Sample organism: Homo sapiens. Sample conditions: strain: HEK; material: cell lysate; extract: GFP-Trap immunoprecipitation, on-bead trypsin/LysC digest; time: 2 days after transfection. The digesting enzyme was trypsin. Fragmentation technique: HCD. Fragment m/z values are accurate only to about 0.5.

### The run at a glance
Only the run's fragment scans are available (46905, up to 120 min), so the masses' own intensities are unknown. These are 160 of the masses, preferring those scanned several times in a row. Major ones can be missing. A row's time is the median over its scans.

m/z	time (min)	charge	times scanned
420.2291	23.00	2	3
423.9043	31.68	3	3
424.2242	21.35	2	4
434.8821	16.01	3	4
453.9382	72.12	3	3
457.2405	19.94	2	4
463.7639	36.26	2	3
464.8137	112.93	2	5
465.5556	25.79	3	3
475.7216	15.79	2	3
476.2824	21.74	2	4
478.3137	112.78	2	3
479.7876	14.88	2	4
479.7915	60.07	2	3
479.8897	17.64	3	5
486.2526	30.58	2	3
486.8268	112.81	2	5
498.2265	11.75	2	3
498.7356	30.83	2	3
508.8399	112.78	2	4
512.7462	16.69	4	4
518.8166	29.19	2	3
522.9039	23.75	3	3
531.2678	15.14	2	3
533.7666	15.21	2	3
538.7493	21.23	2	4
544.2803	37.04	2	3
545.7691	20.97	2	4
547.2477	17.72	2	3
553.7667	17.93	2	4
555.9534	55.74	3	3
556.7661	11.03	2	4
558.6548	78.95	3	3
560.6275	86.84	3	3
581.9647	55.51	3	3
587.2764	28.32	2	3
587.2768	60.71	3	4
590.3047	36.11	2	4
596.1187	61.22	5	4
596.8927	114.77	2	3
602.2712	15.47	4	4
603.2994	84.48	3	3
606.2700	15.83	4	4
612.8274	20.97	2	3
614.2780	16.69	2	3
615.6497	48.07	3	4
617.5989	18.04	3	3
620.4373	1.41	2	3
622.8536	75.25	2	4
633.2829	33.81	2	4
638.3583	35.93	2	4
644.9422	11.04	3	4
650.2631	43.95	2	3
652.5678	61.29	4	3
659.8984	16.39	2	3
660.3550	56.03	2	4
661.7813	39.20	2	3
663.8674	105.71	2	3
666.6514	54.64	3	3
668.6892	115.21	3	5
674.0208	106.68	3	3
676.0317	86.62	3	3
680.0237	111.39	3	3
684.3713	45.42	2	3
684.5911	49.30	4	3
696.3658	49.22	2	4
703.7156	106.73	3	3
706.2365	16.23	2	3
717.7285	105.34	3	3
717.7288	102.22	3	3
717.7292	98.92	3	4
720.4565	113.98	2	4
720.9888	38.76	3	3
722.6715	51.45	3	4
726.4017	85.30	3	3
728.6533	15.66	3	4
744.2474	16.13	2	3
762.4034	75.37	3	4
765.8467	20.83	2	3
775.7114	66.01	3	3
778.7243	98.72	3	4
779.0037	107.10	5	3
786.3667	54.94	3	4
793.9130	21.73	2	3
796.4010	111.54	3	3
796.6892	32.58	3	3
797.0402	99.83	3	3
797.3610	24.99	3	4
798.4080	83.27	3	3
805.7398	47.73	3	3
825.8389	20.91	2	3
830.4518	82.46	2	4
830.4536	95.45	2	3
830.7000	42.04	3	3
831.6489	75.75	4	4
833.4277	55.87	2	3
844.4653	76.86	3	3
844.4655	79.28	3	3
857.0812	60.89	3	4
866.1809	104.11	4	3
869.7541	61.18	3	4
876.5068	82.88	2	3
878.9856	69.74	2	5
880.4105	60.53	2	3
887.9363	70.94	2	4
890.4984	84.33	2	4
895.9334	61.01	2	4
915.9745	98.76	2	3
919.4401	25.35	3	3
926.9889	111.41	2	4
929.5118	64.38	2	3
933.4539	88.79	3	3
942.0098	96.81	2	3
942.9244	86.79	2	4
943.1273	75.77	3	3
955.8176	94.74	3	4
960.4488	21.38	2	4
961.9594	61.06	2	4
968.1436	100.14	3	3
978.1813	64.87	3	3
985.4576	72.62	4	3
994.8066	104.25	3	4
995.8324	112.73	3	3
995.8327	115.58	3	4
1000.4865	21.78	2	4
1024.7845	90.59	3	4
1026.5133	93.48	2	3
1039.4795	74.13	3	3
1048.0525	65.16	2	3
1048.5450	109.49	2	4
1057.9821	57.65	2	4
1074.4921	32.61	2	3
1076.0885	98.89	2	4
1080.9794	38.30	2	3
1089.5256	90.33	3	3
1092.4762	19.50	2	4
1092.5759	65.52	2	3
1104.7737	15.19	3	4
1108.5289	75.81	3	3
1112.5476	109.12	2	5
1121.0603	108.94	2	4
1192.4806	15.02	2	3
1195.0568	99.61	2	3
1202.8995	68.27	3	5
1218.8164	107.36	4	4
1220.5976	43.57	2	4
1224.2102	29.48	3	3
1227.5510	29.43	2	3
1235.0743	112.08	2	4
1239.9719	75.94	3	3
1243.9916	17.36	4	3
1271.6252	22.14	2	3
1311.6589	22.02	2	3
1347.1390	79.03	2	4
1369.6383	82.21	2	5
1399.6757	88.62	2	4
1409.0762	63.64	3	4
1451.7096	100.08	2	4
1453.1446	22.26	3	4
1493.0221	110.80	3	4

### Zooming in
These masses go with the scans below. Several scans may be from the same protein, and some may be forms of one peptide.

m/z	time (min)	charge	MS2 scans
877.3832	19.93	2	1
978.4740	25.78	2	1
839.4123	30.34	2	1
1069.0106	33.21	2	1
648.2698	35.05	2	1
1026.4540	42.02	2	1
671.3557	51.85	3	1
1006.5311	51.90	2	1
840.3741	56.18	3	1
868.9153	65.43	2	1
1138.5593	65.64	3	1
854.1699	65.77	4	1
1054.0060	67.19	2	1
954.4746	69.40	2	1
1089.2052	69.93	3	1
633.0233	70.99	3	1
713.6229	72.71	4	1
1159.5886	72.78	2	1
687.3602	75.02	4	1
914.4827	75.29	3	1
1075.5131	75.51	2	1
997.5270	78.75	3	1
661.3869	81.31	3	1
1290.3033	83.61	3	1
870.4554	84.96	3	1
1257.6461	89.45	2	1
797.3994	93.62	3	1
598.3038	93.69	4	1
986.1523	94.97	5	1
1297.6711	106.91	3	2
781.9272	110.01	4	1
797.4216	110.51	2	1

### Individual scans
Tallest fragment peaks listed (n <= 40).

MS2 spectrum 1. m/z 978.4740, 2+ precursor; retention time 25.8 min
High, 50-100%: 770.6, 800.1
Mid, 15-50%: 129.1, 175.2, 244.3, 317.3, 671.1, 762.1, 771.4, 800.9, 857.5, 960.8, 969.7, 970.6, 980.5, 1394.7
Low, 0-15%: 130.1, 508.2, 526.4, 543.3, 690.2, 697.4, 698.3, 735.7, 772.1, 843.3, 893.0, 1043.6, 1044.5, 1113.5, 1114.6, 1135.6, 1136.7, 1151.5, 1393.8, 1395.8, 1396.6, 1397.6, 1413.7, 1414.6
Ions assigned: y1+ = 175.2; y3+ = 317.3; y5+ = 543.3; y13+ = 1113.5; y15++ = 671.1; y16++ = 735.7; y17++ = 800.1; y18++ = 857.5; b7+ = 843.3; b10+ = 1044.5; b15+ = 1413.7; y5-NH3+ = 526.4; b15+ iso1 = 1414.6
Best candidate: LEDEEARGSGGAGALPEAAR [0.99]
Source protein: tRNA (guanosine(18)-2'-O)-methyltransferase TARBP1 (TARBP1, Q13395)

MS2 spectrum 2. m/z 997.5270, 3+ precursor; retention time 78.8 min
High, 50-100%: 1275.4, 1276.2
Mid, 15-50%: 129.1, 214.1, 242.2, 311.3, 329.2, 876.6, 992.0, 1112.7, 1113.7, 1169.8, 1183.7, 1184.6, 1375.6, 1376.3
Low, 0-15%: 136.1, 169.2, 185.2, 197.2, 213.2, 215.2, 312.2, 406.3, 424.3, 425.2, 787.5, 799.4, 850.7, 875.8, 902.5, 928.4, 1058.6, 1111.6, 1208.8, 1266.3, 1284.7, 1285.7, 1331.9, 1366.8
Ions assigned: y8+ = 902.5; y11+ = 1183.7; y12+ = 1284.7; y16++ = 875.8; y20++ = 1112.7; y23++ = 1275.4; y23+++ = 850.7; y24++ = 1331.9; y25++ = 1375.6; b2+ = 242.2; b3+ = 329.2; b10+ = 1111.6; y1-H2O+ = 129.1; b3-H2O+ = 311.3; b4-H2O+ = 424.3; a2+ = 214.1; p-H2O+++ = 992.0; y11+ iso1 = 1184.6; y12+ iso1 = 1285.7
Best candidate: QISLPDLSQEEPQLKTPALANEEALQK [0.90]
Source protein: Mitochondrial fission regulator 1 (MTFR1, Q15390)

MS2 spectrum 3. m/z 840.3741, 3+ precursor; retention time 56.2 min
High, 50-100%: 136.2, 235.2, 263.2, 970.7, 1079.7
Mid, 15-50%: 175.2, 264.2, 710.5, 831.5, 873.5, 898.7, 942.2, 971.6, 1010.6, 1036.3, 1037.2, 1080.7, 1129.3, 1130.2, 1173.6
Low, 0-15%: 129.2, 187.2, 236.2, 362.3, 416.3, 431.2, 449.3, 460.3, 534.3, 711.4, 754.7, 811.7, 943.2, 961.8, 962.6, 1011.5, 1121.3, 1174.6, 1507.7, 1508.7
Ions assigned: y1+ = 175.2; y3++ = 187.2; y4+ = 460.3; y6+ = 710.5; y7+ = 873.5; y8+ = 1010.6; y9+ = 1173.6; y13+ = 1507.7; y13++ = 754.7; y14++ = 811.7; y16++ = 898.7; y17++ = 942.2; y18++ = 970.7; y19++ = 1036.3; y20++ = 1079.7; y21++ = 1129.3; b2+ = 263.2; b3+ = 362.3; b4+ = 449.3; b4-H2O+ = 431.2; a2+ = 235.2; imm. Y = 136.2; y6+ iso1 = 711.4; y8+ iso1 = 1011.5; y9+ iso1 = 1174.6; y13+ iso1 = 1508.7
Best candidate: YVVSMGSCANGGGYYHYSYSVVR [0.90]
Source protein: NADH dehydrogenase [ubiquinone] iron-sulfur protein 7, mitochondrial (NDUFS7, O75251)

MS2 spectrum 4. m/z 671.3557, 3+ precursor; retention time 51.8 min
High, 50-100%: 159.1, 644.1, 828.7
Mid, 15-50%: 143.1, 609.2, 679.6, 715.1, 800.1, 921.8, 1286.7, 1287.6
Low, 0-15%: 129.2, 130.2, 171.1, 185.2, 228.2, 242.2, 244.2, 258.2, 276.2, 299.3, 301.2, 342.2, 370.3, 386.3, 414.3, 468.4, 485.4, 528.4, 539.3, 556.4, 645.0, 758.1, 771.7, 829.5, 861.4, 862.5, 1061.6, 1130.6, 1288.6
Ions assigned: y2+ = 276.2; y8+ = 861.4; y10+ = 1061.6; y13+ = 1286.7; y13++ = 644.1; y14++ = 679.6; y15++ = 715.1; y16++ = 771.7; y17++ = 800.1; y18++ = 828.7; y19++ = 921.8; b2+ = 171.1; b4+ = 414.3; y1-H2O+ = 129.2; y2-H2O+ = 258.2; a2+ = 143.1; a4+ = 386.3; a6+ = 556.4; imm. W = 159.1; y13+ iso1 = 1287.6
Best candidate: AVWGGLAAPGASLGSGRVEEK [0.99]
Source protein: tRNA (guanosine(18)-2'-O)-methyltransferase TARBP1 (TARBP1, Q13395)

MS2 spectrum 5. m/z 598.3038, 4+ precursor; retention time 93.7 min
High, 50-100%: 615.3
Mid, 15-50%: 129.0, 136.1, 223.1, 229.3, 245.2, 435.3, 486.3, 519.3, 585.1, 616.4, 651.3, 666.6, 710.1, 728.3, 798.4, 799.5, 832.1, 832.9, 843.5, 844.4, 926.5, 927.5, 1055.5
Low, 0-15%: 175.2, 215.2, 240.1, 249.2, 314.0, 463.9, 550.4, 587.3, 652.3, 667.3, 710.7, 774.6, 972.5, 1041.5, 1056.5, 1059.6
Ions assigned: y1+ = 175.2; y3+ = 435.3; y4+ = 550.4; y5+ = 651.3; y6+ = 798.4; y7+ = 926.5; y7++ = 463.9; y8+ = 1055.5; y9++ = 585.1; y10++ = 666.6; y11++ = 710.1; y12++ = 774.6; y13++ = 832.1; b4+ = 486.3; b5+ = 615.3; b6+ = 728.3; b7+ = 843.5; b8+ = 972.5; b9+ = 1059.6; b9-H2O+ = 1041.5; imm. Y = 136.1; b5+ iso1 = 616.4; y5+ iso1 = 652.3; y6+ iso1 = 799.5; b7+ iso1 = 844.4; y7+ iso1 = 927.5; y8+ iso1 = 1056.5
Best candidate: SRLEELDESYIEKFTDFLR [0.99]
Source protein: Exportin-6 (XPO6, Q96QU8)

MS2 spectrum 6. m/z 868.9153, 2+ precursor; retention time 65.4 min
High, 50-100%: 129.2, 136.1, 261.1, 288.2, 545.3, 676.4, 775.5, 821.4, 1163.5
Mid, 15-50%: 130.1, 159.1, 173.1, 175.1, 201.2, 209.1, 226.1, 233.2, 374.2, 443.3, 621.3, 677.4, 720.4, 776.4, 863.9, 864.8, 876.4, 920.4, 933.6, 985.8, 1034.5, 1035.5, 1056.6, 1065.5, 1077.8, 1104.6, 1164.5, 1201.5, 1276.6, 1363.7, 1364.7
Ions assigned: y6+ = 621.3; y7+ = 720.4; y8+ = 821.4; y9+ = 920.4; y10+ = 1034.5; y11+ = 1163.5; y12+ = 1276.6; y13+ = 1363.7; b2+ = 261.1; b3+ = 374.2; y1-H2O+ = 129.2; b4-H2O+ = 443.3; a2+ = 233.2; y10+ iso1 = 1035.5; y11+ iso1 = 1164.5; y13+ iso1 = 1364.7
Best candidate: MELSLENVTVEGNACK [0.90]
Source protein: Telomere-associated protein RIF1 (RIF1, Q5UIP0)

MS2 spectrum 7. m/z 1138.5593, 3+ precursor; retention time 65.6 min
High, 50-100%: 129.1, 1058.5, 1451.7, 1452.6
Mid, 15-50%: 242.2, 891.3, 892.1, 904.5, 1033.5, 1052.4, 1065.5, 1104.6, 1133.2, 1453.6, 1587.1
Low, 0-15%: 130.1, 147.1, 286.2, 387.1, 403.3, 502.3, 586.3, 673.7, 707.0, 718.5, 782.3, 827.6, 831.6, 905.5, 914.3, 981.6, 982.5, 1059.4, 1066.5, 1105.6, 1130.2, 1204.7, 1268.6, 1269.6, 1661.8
Ions assigned: y1+ = 147.1; y3+ = 403.3; y4+ = 502.3; y6+ = 718.5; y7+ = 904.5; y8+ = 1033.5; y9+ = 1104.6; y11++ = 673.7; y14+ = 1661.8; y14++ = 831.6; y20++ = 1130.2; y28++ = 1587.1; y28+++ = 1058.5; b2+ = 242.2; b11+ = 1268.6; b15++ = 827.6; y1-H2O+ = 129.1; y7+ iso1 = 905.5; y9+ iso1 = 1105.6; b11+ iso1 = 1269.6
Best candidate: LKPGDWSQQDIGTNLVEADNQAEWTDVQKK [0.90]
Source protein: tRNA (guanosine(18)-2'-O)-methyltransferase TARBP1 (TARBP1, Q13395)

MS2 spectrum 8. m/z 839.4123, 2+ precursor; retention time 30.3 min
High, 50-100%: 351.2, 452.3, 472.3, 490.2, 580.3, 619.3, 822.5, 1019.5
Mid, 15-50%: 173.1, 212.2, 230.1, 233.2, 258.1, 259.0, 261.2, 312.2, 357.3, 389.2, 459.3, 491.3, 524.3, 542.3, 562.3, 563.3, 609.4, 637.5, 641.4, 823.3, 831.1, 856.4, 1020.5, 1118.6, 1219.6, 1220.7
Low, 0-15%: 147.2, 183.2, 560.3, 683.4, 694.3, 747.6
Ions assigned: y1+ = 147.2; y3+ = 357.3; y8+ = 856.4; y9+ = 1019.5; y10+ = 1118.6; y11+ = 1219.6; b4+ = 459.3; b5+ = 560.3; b7+ = 822.5; b2-H2O+ = 183.2; b3-H2O+ = 312.2; b5-H2O+ = 542.3; b6-H2O+ = 641.4; a2+ = 173.1; b7+ iso1 = 823.3; y9+ iso1 = 1020.5; y11+ iso1 = 1220.7
Best candidate: VTEETVYTCTGHPLK [0.90]
Source protein: Replication factor C subunit 5 (RFC5, P40937)

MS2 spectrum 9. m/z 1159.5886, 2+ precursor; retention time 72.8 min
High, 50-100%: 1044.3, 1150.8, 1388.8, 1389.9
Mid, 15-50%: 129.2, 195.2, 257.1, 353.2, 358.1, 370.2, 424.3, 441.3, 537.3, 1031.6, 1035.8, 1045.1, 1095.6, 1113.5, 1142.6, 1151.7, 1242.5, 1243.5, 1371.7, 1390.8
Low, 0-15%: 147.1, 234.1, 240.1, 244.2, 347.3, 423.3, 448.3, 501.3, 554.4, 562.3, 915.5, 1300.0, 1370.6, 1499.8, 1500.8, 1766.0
Ions assigned: no ion series assigned
Best candidate: no peptide assigned

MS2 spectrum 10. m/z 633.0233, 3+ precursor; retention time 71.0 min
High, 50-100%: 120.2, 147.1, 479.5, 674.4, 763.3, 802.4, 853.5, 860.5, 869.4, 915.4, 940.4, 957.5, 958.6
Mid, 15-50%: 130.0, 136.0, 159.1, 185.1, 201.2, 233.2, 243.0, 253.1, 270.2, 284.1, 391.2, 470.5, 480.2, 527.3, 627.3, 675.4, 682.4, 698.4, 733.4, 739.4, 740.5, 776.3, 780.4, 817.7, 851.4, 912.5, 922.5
Ions assigned: y1+ = 147.1; y6+ = 674.4; y7+ = 860.5; y8+ = 957.5; y8++ = 479.5; b2+ = 270.2; b6+ = 682.4; b7+ = 739.4; b8+ = 853.5; b9+ = 940.4; b14++ = 763.3; b9-H2O+ = 922.5; p-H2O+++ = 627.3; imm. W = 159.1; y6+ iso1 = 675.4; b7+ iso1 = 740.5; y8+ iso1 = 958.6
Best candidate: IRPLSDGNSPWSTILIK [0.99]
Source protein: Mitogen-activated protein kinase kinase kinase 21 (MAP3K21, Q5TCX8)

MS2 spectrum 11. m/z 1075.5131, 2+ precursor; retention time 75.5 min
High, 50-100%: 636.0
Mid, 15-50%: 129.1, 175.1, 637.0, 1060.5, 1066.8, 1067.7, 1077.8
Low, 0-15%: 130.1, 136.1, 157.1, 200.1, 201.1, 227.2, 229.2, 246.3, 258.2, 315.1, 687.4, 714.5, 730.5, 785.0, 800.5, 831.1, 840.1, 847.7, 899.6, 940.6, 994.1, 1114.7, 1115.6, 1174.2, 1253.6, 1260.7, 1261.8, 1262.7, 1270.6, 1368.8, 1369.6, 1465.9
Ions assigned: y1+ = 175.1; y2+ = 246.3; y6+ = 687.4; y7+ = 800.5; y8+ = 899.6; y10+ = 1114.7; y11++ = 636.0; b15++ = 840.1; y1-H2O+ = 157.1; y2-NH3+ = 229.2; y11-NH3+ = 1253.6; y12-NH3+ = 1368.8; p-H2O++ = 1066.8; y10+ iso1 = 1115.6; y12-NH3+ iso1 = 1369.6
Best candidate: SNCM[+15.9949]D[-18.0106]CLDRTNVIQSLLAR [0.20] or S[-18.0106]NCM[+15.9949]DCLDRTNVIQSLLAR [0.10] or SNCM[+15.9949]DCLD[-18.0106]RTNVIQSLLAR [0.10]
The peaks do not settle the modification site.
Source protein: Phosphatidylinositol-3-phosphatase SAC1 (SACM1L, Q9NTJ5), if the peptide is right

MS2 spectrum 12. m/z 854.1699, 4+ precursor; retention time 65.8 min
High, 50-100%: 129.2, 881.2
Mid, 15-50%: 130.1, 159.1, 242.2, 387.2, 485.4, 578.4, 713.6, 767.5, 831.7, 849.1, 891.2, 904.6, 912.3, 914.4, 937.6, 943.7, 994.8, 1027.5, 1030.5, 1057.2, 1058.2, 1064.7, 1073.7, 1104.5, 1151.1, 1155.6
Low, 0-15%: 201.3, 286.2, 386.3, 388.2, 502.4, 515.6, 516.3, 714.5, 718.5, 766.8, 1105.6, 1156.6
The same neutral mass as scan 7, at another charge and at about the same time. The peaks in common include scan 7's b2+, y4+, y6+, y7+, y9+, y14++ and y28+++.
Ions assigned: y4+ = 502.4; y6+ = 718.5; y7+ = 904.6; y9+ = 1104.5; y14++ = 831.7; y15++ = 881.2; y16++ = 937.6; y17++ = 994.8; y19++ = 1073.7; y28+++ = 1058.2; b2+ = 242.2; b8+ = 912.3; b10++ = 578.4; y1-H2O+ = 129.2; y3-NH3+ = 386.3; y19-H2O++ = 1064.7; b10+ or b21++ = 1155.6; imm. W = 159.1; y9+ iso1 = 1105.6
Best candidate: LKPGDWSQQDIGTNLVEADNQAEWTDVQKK [0.90]
Source protein: tRNA (guanosine(18)-2'-O)-methyltransferase TARBP1 (TARBP1, Q13395)

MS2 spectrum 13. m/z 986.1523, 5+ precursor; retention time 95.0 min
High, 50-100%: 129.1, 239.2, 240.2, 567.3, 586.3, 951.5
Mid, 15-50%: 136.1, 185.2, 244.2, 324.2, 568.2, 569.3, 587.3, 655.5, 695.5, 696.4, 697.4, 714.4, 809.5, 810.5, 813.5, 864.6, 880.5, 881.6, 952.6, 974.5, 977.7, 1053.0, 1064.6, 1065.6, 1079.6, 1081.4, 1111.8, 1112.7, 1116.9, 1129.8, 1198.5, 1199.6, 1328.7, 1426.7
Ions assigned: no ion series assigned
Best candidate: none found

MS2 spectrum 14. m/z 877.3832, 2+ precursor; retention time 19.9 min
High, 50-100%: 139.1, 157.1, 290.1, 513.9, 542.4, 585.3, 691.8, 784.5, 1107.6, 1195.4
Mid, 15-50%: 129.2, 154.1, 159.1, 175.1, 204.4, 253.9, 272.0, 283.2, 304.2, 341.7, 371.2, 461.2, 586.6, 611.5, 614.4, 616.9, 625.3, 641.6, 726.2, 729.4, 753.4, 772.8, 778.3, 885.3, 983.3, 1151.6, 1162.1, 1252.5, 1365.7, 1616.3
Ions assigned: y2+ = 304.2; y7+ = 778.3; y10+ = 1107.6; y13+ = 1365.7; b3+ = 290.1; y1-H2O+ = 157.1; b3-H2O+ = 272.0; b4-H2O+ = 371.2; b6-H2O+ = 542.4; y1+ or a2+ = 175.1
Best candidate: MASVNGSSQNCVSGQER [0.90]
Source protein: Exportin-6 (XPO6, Q96QU8)

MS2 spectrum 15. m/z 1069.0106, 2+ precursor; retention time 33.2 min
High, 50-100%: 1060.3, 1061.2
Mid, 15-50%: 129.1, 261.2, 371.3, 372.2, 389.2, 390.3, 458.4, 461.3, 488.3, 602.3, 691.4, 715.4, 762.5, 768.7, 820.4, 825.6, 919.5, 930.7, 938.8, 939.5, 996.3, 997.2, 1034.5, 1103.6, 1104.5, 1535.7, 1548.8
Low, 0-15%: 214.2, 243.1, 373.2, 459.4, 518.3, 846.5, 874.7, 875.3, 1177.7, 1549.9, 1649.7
Ions assigned: y2+ = 261.2; y3+ = 389.2; y4+ = 488.3; y5+ = 602.3; y6+ = 715.4; y7+ = 846.5; y9+ = 1103.6; b2+ = 214.2; b6+ = 691.4; b7+ = 820.4; b8+ = 919.5; b9+ = 1034.5; b13+ = 1535.7; b14+ = 1649.7; b14++ = 825.6; b17++ = 996.3; y1-H2O+ = 129.1; y2-H2O+ = 243.1; y3-H2O+ = 371.3; y3-NH3+ = 372.2; p-H2O++ = 1060.3; y3-NH3+ iso1 = 373.2
Best candidate: GRMSMKEVDEQMLNVQNK [0.99]
Source protein: Tubulin beta chain (TUBB, P07437) (or a close relative)

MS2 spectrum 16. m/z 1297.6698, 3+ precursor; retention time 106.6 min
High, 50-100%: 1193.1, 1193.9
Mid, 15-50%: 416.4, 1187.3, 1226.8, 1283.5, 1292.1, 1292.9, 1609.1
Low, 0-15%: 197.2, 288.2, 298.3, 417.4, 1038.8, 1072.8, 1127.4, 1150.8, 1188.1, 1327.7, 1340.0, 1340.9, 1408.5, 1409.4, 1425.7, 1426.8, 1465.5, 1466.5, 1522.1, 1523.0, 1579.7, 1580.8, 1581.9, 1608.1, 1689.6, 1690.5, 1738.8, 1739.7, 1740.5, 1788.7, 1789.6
Ions assigned: y3+ = 416.4; y19++ = 1038.8; y24++ = 1283.5; y25++ = 1340.0; y26++ = 1408.5; y27++ = 1465.5; y28++ = 1522.1; y30++ = 1608.1; y31++ = 1689.6; y33++ = 1788.7; y34+++ = 1226.8; b13+ = 1425.7; b33++ = 1738.8; b2-H2O+ = 197.2; b3-H2O+ = 298.3; b29-H2O++ = 1523.0; a3+ = 288.2; p-H2O+++ = 1292.1; y3+ iso1 = 417.4; b13+ iso1 = 1426.8
Best candidate: LTTPTYGDLNHLVSATMSGVTTCLRFPGQLNADLRK [0.90]
Source protein: Tubulin beta chain (TUBB, P07437) (or a close relative)

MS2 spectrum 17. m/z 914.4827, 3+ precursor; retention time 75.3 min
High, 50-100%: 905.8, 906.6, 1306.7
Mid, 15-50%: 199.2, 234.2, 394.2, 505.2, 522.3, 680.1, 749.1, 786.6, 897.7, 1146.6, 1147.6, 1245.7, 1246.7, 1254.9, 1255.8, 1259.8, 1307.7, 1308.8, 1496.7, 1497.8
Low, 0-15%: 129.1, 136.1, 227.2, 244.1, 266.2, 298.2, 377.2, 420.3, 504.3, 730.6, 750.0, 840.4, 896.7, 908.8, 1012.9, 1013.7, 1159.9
Ions assigned: y2+ = 234.2; y4+ = 420.3; y13+ = 1496.7; y13++ = 749.1; b10+ = 1146.6; b11+ = 1245.7; b22++ = 1254.9; y1-H2O+ = 129.1; p-H2O+++ = 908.8; imm. Y = 136.1; b10+ iso1 = 1147.6; b11+ iso1 = 1246.7; y13+ iso1 = 1497.8
Best candidate: ARQLNYTIGEVPISFVDRVYGESK [0.60]
Source protein: Dolichol-phosphate mannosyltransferase subunit 1 (DPM1, O60762), if the peptide is right

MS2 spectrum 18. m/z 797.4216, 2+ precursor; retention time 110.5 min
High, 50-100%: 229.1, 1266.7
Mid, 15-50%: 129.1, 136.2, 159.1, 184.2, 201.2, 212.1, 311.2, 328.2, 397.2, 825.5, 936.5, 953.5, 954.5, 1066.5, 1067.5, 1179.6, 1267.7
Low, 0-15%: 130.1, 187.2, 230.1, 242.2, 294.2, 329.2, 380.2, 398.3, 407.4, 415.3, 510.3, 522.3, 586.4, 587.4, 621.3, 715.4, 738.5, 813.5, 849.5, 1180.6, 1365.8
Ions assigned: y2+ = 294.2; y3+ = 407.4; y4+ = 522.3; y6+ = 738.5; y7+ = 825.5; y8+ = 953.5; y9+ = 1066.5; y10+ = 1179.6; y11+ = 1266.7; y12+ = 1365.8; b2+ = 229.1; b3+ = 328.2; b4+ = 415.3; y1-H2O+ = 129.1; y8-NH3+ = 936.5; b2-NH3+ = 212.1; b3-NH3+ = 311.2; b4-H2O+ = 397.2; b5-H2O+ = 510.3; a2+ = 201.2; y8+ iso1 = 954.5; y9+ iso1 = 1067.5; y10+ iso1 = 1180.6; y11+ iso1 = 1267.7
Best candidate: NNVSLLQSCIDLFK [0.90]
Source protein: Sorting nexin-5 (SNX5, Q9Y5X3)

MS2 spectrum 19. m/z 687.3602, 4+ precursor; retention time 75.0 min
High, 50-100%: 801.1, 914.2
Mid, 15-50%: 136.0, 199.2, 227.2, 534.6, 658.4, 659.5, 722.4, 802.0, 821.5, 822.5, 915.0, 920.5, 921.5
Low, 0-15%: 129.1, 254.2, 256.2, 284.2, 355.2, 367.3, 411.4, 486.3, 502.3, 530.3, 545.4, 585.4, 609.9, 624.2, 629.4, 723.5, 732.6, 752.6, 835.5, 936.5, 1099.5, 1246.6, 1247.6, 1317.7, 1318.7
Ions assigned: y4+ = 486.3; y5+ = 585.4; y6+ = 722.4; y7+ = 835.5; y8+ = 936.5; y9+ = 1099.5; y10+ = 1246.6; y10++ = 624.2; y11+ = 1317.7; y11++ = 659.5; y12++ = 752.6; y12+++ = 502.3; y13++ = 801.1; y13+++ = 534.6; y15++ = 914.2; y15+++ = 609.9; b5+ = 545.4; b6+ = 658.4; b7+ = 821.5; b7++ = 411.4; b8+ = 920.5; imm. Y = 136.0; b7+ iso1 = 822.5; b8+ iso1 = 921.5; y10+ iso1 = 1247.6; y11+ iso1 = 1318.7
Best candidate: KYPGVIYVPEPWAFYTLHVSSRH [0.99]
Source protein: Ceroid-lipofuscinosis neuronal protein 6 (CLN6, Q9NWW5)

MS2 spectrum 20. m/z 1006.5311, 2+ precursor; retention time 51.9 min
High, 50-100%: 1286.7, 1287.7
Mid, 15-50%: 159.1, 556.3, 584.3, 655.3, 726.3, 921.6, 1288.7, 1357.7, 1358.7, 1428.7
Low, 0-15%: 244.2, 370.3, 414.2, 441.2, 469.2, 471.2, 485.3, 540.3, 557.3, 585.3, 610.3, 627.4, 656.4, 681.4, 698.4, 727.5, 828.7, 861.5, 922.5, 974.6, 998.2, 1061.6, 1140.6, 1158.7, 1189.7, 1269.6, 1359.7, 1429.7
Same neutral mass as scan 4, at another charge and at about the same time. The peaks in common include that scan's b4+, y8+, y10+, y13+, y18++ and y19++.
Ions assigned: y8+ = 861.5; y9+ = 974.6; y10+ = 1061.6; y12+ = 1189.7; y13+ = 1286.7; y14+ = 1357.7; y15+ = 1428.7; y18++ = 828.7; y19++ = 921.6; b4+ = 414.2; b5+ = 471.2; b6+ = 584.3; b7+ = 655.3; b8+ = 726.3; y13-NH3+ = 1269.6; a6+ = 556.3; a7+ = 627.4; a8+ = 698.4; imm. W = 159.1; b6+ iso1 = 585.3; b7+ iso1 = 656.4; b8+ iso1 = 727.5; y13+ iso1 = 1287.7; y14+ iso1 = 1358.7; y15+ iso1 = 1429.7
Best candidate: AVWGGLAAPGASLGSGRVEEK [0.99]
Source protein: tRNA (guanosine(18)-2'-O)-methyltransferase TARBP1 (TARBP1, Q13395)

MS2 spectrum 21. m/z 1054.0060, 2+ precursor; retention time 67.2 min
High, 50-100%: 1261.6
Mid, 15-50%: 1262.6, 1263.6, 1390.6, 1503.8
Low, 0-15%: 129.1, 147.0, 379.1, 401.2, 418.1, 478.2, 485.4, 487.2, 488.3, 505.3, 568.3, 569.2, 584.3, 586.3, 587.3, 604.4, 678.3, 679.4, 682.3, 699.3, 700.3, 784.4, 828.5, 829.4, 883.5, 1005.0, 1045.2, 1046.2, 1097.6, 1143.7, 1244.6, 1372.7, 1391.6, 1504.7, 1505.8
Ions assigned: y1+ = 147.0; y3+ = 379.1; y4+ = 478.2; y6+ = 678.3; y12+ = 1261.6; y13+ = 1390.6; y14+ = 1503.8; b4+ = 418.1; b5+ = 505.3; b6+ = 604.4; y1-H2O+ = 129.1; y12-NH3+ = 1244.6; y13-H2O+ = 1372.7; b4-NH3+ = 401.2; b5-H2O+ = 487.2; b6-H2O+ = 586.3; b7-H2O+ = 699.3; b7-NH3+ = 700.3; b8-H2O+ = 828.5; b8-NH3+ = 829.4; p-H2O++ = 1045.2; y6+ iso1 = 679.4; y12+ iso1 = 1262.6; y13+ iso1 = 1391.6; y14+ iso1 = 1504.7
Best candidate: MTANSVLEPGNSEVSLVCEK [0.90]
Source protein: RNA-binding protein RO60 (RO60, P10155)

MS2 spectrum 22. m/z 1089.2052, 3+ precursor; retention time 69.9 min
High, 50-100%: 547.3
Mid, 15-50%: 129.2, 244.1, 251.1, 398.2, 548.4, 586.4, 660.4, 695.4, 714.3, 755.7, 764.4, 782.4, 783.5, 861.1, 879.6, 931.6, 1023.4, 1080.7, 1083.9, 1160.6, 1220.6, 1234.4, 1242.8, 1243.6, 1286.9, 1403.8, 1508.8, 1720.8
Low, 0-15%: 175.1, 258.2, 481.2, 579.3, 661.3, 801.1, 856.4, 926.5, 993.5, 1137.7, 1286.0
Ions assigned: y4+ = 547.3; y5+ = 660.4; y8+ = 931.6; y10+ = 1160.6; y12+ = 1403.8; y22++ = 1242.8; y23++ = 1286.0; b5+ = 481.2; b7+ = 695.4; b8+ = 782.4; b9+ = 879.6; b10+ = 993.5; y1-H2O+ = 129.2; b8-H2O+ = 764.4; y4+ iso1 = 548.4; b8+ iso1 = 783.5
Best candidate: PGPTQTLSPNGENNNDIIQDNN(+0.98)GTIIPFRK [0.80] or PGPTQTLSPNGENNNDIIQDN(+0.98)NGTIIPFRK [0.05]
The peaks do not settle the modification site.
Source protein: Microtubule-associated protein RP/EB family member 2 (MAPRE2, Q15555)

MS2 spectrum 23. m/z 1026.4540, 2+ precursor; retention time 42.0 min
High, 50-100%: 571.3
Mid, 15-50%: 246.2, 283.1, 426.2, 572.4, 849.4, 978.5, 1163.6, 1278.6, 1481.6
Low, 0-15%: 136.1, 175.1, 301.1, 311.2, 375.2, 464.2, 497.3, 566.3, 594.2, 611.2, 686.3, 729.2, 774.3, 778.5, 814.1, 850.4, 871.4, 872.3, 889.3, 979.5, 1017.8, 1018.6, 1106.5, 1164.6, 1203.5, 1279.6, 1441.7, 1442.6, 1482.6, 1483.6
Ions assigned: y1+ = 175.1; y2+ = 246.2; y3+ = 375.2; y5+ = 571.3; y6+ = 686.3; y7+ = 849.4; y8+ = 978.5; y9+ = 1106.5; y10+ = 1163.6; y11+ = 1278.6; y12+ = 1441.7; y13++ = 778.5; y14++ = 814.1; b2+ = 311.2; b3+ = 426.2; b4+ = 497.3; b5+ = 611.2; b6+ = 774.3; b7+ = 889.3; b10+ = 1203.5; b12+ = 1481.6; b5-NH3+ = 594.2; a2+ = 283.1; b7-H2O+ or y15++ = 871.4; p-H2O++ = 1017.8; imm. Y = 136.1; y5+ iso1 = 572.4; y7+ iso1 = 850.4; y8+ iso1 = 979.5; y10+ iso1 = 1164.6; y11+ iso1 = 1279.6; y12+ iso1 = 1442.6; b12+ iso1 = 1482.6
Best candidate: FYDANYDGKEYDPVEAR [0.99]
Source protein: Microtubule-associated protein RP/EB family member 2 (MAPRE2, Q15555)

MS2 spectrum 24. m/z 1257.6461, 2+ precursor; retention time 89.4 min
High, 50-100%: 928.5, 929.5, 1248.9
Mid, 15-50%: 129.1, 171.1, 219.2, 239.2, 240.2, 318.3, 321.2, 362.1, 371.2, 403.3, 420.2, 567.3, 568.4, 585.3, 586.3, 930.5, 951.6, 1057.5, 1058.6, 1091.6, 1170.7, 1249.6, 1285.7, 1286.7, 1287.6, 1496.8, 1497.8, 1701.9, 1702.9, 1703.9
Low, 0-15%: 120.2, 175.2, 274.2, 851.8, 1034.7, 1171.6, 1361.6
Ions assigned: y4+ = 420.2; y11+ = 1286.7; y13+ = 1496.8; y1-H2O+ = 129.1; y4-NH3+ = 403.3; p-H2O++ = 1248.9; p-NH3++ = 1249.6; imm. F = 120.2; y11+ iso1 = 1287.6; y13+ iso1 = 1497.8
Best candidate: QLNYTIGEVPISFVDRVYGESK [0.60]
Source protein: Dolichol-phosphate mannosyltransferase subunit 1 (DPM1, O60762), if the peptide is right

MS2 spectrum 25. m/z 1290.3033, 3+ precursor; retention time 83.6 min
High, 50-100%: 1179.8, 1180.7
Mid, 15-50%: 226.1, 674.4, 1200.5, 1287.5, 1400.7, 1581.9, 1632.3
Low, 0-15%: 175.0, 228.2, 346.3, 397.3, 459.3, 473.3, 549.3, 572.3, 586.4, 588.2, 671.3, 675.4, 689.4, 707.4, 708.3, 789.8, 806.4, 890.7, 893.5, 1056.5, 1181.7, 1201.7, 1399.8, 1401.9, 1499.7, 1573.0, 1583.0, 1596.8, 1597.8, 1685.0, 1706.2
Ions assigned: y1+ = 175.0; y5+ = 549.3; y8+ = 806.4; y9+ = 893.5; y10+ = 1056.5; y11++ = 572.3; y12+ = 1200.5; y13+ = 1287.5; y14+ = 1400.7; y15+ = 1499.7; y16+ = 1596.8; y31++ = 1581.9; y32++ = 1632.3; y33++ = 1706.2; b5+ = 459.3; b7+ = 707.4; y31-H2O++ = 1573.0; b3-H2O+ = 226.1; b6-H2O+ = 588.2; b7-H2O+ = 689.4; y12+ iso1 = 1201.7; y14+ iso1 = 1401.9; y16+ iso1 = 1597.8
Best candidate: GSVQSFTPSPVEYHSPGLISN(+0.98)SPVLSGSYSSGISSLSR [0.65]
Source protein: Dedicator of cytokinesis protein 4 (DOCK4, Q8N1I0), if the peptide is right

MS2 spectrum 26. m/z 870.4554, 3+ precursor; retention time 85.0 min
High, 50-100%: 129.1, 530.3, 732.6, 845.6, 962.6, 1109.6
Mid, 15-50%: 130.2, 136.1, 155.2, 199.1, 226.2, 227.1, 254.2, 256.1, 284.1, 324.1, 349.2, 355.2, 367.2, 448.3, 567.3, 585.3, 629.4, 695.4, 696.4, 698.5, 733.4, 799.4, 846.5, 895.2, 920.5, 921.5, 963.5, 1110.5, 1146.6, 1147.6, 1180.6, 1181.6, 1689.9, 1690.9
Relative to scan 19, the neutral mass is about 137.07 Da lighter. Recurring here: scan 19's b8+. Shifted by that mass: scan 19's y4+ to 349.2 (y3+ here), y5+ to 448.3 (y4+ here), y6+ to 585.3 (y5+ here), y7+ to 698.5 (y6+ here), y8+ to 799.4 (y7+ here).
Ions assigned: y3+ = 349.2; y4+ = 448.3; y5+ = 585.3; y6+ = 698.5; y7+ = 799.4; y8+ = 962.6; y9+ = 1109.6; y10+ = 1180.6; y12++ = 732.6; y14+ = 1689.9; y14++ = 845.6; y15++ = 895.2; b8+ = 920.5; b10+ = 1146.6; y5-H2O+ = 567.3; y5-H2O++ = 284.1; imm. Y = 136.1; b8+ iso1 = 921.5; y8+ iso1 = 963.5; y9+ iso1 = 1110.5; b10+ iso1 = 1147.6; y10+ iso1 = 1181.6; y14+ iso1 = 1690.9
Best candidate: KYPGVIYVPEPWAFYTLHVSSR [0.99]
Source protein: Ceroid-lipofuscinosis neuronal protein 6 (CLN6, Q9NWW5)

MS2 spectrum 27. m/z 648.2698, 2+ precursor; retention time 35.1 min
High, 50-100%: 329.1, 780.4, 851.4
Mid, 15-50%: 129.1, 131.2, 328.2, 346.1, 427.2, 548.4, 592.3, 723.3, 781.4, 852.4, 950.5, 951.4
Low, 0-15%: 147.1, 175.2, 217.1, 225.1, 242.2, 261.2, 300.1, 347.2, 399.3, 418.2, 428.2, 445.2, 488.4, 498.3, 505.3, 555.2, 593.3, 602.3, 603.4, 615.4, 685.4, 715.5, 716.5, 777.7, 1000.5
Ions assigned: no ion series assigned
Best candidate: unidentified

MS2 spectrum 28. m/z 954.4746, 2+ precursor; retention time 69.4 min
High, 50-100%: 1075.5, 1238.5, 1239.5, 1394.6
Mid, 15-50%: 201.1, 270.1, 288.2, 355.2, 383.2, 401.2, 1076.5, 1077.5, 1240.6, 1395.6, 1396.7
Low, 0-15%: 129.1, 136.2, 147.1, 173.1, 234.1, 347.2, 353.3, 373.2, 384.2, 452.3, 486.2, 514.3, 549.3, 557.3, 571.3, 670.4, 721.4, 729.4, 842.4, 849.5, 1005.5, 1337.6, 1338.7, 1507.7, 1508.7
Ions assigned: y1+ = 147.1; y2+ = 234.1; y3+ = 347.2; y5+ = 549.3; y7+ = 721.4; y8+ = 849.5; y10+ = 1075.5; y11+ = 1238.5; y12+ = 1337.6; y13+ = 1394.6; y14+ = 1507.7; b2+ = 201.1; b3+ = 288.2; b4+ = 401.2; b5+ = 514.3; b6+ = 571.3; b7+ = 670.4; y1-H2O+ = 129.1; b3-H2O+ = 270.1; b4-H2O+ = 383.2; a2+ = 173.1; a4+ = 373.2; a5+ = 486.2; imm. Y = 136.2; b4-H2O+ iso1 = 384.2; y10+ iso1 = 1076.5; y11+ iso1 = 1239.5; y12+ iso1 = 1338.7; y13+ iso1 = 1395.6; y14+ iso1 = 1508.7
Best candidate: AESLIGVYPEQGDCVISK [0.90]
Source protein: Structural maintenance of chromosomes protein 1A (SMC1A, Q14683)

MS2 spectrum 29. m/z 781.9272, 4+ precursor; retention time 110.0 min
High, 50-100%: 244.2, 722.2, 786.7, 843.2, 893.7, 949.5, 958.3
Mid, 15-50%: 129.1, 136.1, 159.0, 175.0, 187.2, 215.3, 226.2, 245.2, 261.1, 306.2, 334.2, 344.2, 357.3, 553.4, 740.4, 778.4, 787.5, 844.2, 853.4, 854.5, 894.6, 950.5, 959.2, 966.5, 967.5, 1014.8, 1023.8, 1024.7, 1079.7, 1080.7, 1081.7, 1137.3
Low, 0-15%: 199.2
Ions assigned: y2+ = 244.2; y3+ = 357.3; y5+ = 553.4; y13++ = 722.2; y14++ = 786.7; y15++ = 843.2; y17++ = 958.3; y18++ = 1023.8; b2+ = 334.2; b5+ = 740.4; b6+ = 853.4; b7+ = 966.5; y1-H2O+ = 129.1; y2-H2O+ = 226.2; y18-H2O++ = 1014.8; a2+ = 306.2; y8+ or y16++ = 893.7; imm. Y = 136.1; imm. W = 159.0; b6+ iso1 = 854.5; b7+ iso1 = 967.5
Best candidate: FWENYILIMETLEGNQIHVIKPVLPK [0.99]
Source protein: tRNA (guanosine(18)-2'-O)-methyltransferase TARBP1 (TARBP1, Q13395)

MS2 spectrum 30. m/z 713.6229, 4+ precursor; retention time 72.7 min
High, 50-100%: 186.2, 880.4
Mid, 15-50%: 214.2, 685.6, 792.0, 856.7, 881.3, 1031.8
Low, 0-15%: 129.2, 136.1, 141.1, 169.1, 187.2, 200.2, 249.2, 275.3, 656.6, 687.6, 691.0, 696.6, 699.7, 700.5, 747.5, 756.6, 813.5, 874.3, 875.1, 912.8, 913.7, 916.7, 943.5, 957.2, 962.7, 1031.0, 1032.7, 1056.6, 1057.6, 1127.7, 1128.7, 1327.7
Ions assigned: y2+ = 275.3; y8+ = 943.5; y9+ = 1056.6; y10+ = 1127.7; y12+ = 1327.7; y18++ = 962.7; y19++ = 1031.0; y19+++ = 687.6; y23+++ = 856.7; y24+++ = 880.4; b2+ = 214.2; a2+ = 186.2; y6+ or b13-H2O++ = 685.6; imm. Y = 136.1; y9+ iso1 = 1057.6; y10+ iso1 = 1128.7
Best candidate: NVADDYIHTAACLHSLALEEPTVIKK [0.90]
Source protein: Sorting nexin-5 (SNX5, Q9Y5X3)

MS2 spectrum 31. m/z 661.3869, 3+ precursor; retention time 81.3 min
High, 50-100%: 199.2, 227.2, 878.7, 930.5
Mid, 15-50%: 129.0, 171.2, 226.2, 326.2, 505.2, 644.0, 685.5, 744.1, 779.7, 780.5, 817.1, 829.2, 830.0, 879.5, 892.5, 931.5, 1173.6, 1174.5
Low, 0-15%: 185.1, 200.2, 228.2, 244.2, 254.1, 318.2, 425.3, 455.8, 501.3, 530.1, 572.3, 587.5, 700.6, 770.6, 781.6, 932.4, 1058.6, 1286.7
Ions assigned: y5+ = 505.2; y9+ = 930.5; y10+ = 1058.6; y10++ = 530.1; y11+ = 1173.6; y11++ = 587.5; y12+ = 1286.7; y12++ = 644.0; y13++ = 700.6; y14++ = 744.1; y15++ = 779.7; y16++ = 829.2; y17++ = 878.7; b2+ = 227.2; b3+ = 326.2; b4+ = 425.3; y15-H2O++ = 770.6; a2+ = 199.2; y9+ iso1 = 931.5; y11+ iso1 = 1174.5
Best candidate: LIVVASLIDKPTNLGGLCR [0.90]
Source protein: tRNA (guanosine(18)-2'-O)-methyltransferase TARBP1 (TARBP1, Q13395)

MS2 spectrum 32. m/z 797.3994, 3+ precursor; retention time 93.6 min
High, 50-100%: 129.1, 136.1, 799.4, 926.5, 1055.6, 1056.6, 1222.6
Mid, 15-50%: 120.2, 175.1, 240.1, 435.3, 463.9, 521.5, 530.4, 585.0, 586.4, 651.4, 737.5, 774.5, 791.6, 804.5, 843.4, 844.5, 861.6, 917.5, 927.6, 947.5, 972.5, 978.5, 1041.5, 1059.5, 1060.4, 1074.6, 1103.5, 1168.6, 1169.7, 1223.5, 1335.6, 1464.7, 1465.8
The same neutral mass as scan 5, at another charge and at about the same time. The peaks in common include that scan's y1+, y3+, y5+, y7+, y7++, y8+, y9++ and y12++.
Ions assigned: y1+ = 175.1; y3+ = 435.3; y5+ = 651.4; y7+ = 926.5; y7++ = 463.9; y8+ = 1055.6; y9+ = 1168.6; y9++ = 585.0; y12++ = 774.5; b7+ = 843.4; b8+ = 972.5; b9+ = 1059.5; b9++ = 530.4; b10+ = 1222.6; b11+ = 1335.6; b12+ = 1464.7; b16++ = 978.5; b9-H2O+ = 1041.5; b9-H2O++ = 521.5; b14-H2O++ = 861.6; p-H2O+++ = 791.6; imm. F = 120.2; imm. Y = 136.1; b7+ iso1 = 844.5; y7+ iso1 = 927.6; y8+ iso1 = 1056.6; b10+ iso1 = 1223.5; b12+ iso1 = 1465.8
Best candidate: SRLEELDESYIEKFTDFLR [0.99]
Source protein: Exportin-6 (XPO6, Q96QU8)

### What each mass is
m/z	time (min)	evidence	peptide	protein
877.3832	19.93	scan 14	MASVNGSSQNCVSGQER	XPO6
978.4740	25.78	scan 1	LEDEEARGSGGAGALPEAAR	TARBP1
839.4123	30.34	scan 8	VTEETVYTCTGHPLK	RFC5
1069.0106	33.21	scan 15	GRMSMKEVDEQMLNVQNK	TUBB (or a close relative)
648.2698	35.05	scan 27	not assigned	-
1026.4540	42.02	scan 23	FYDANYDGKEYDPVEAR	MAPRE2
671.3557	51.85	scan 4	AVWGGLAAPGASLGSGRVEEK	TARBP1
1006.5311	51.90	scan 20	AVWGGLAAPGASLGSGRVEEK	TARBP1
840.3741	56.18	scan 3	YVVSMGSCANGGGYYHYSYSVVR	NDUFS7
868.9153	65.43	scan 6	MELSLENVTVEGNACK	RIF1
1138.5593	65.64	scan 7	LKPGDWSQQDIGTNLVEADNQAEWTDVQKK	TARBP1
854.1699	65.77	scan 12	LKPGDWSQQDIGTNLVEADNQAEWTDVQKK	TARBP1
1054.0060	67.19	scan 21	MTANSVLEPGNSEVSLVCEK	RO60
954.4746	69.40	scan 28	AESLIGVYPEQGDCVISK	SMC1A
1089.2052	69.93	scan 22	PGPTQTLSPNGENNNDIIQDNN(+0.98)GTIIPFRK (site uncertain)	MAPRE2
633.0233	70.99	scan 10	IRPLSDGNSPWSTILIK	MAP3K21
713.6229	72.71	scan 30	NVADDYIHTAACLHSLALEEPTVIKK	SNX5
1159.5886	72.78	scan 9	not assigned	-
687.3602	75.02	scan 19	KYPGVIYVPEPWAFYTLHVSSRH	CLN6
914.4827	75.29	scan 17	ARQLNYTIGEVPISFVDRVYGESK (uncertain)	DPM1, if the peptide is right
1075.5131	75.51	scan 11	SNCM[+15.9949]D[-18.0106]CLDRTNVIQSLLAR (only a guess)	SACM1L, if the peptide is right
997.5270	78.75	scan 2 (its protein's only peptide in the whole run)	QISLPDLSQEEPQLKTPALANEEALQK	MTFR1 (rests on one peptide)
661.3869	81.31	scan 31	LIVVASLIDKPTNLGGLCR	TARBP1
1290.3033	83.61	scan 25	GSVQSFTPSPVEYHSPGLISN(+0.98)SPVLSGSYSSGISSLSR (uncertain)	DOCK4, if the peptide is right
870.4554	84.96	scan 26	KYPGVIYVPEPWAFYTLHVSSR	CLN6
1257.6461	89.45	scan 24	QLNYTIGEVPISFVDRVYGESK (uncertain)	DPM1, if the peptide is right
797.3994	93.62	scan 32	SRLEELDESYIEKFTDFLR	XPO6
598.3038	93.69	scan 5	SRLEELDESYIEKFTDFLR	XPO6
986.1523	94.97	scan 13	not assigned	-
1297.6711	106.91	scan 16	LTTPTYGDLNHLVSATMSGVTTCLRFPGQLNADLRK	TUBB (or a close relative)
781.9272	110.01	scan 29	FWENYILIMETLEGNQIHVIKPVLPK	TARBP1
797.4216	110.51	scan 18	NNVSLLQSCIDLFK	SNX5

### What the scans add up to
- Scans 1, 4, 7, 12, 20, 29 and 31: 5 peptides of tRNA (guanosine(18)-2'-O)-methyltransferase TARBP1 (TARBP1, Q13395). These scans cover residues 43-62, 209-229, 328-353, 1404-1433 and 1464-1482 of its 1621 residues.
- Scans 5, 14 and 32: 2 peptides of Exportin-6 (XPO6, Q96QU8). These scans cover residues 289-305 and 358-376 of its 1125 residues.
- Scans 15 and 16: 2 peptides of Tubulin beta chain (TUBB, P07437). These scans cover residues 217-252 and 319-336 of its 444 residues. Each could also come from a close relative.
- Scans 18 and 30: 2 peptides of Sorting nexin-5 (SNX5, Q9Y5X3). These scans cover residues 239-264 and 389-402 of its 404 residues.
- Scans 19 and 26: 2 peptides of Ceroid-lipofuscinosis neuronal protein 6 (CLN6, Q9NWW5). These scans cover residues 289-311 of its 311 residues.
- Scans 22 and 23: 2 peptides of Microtubule-associated protein RP/EB family member 2 (MAPRE2, Q15555). These scans cover residues 2-31 and 157-173 of its 327 residues.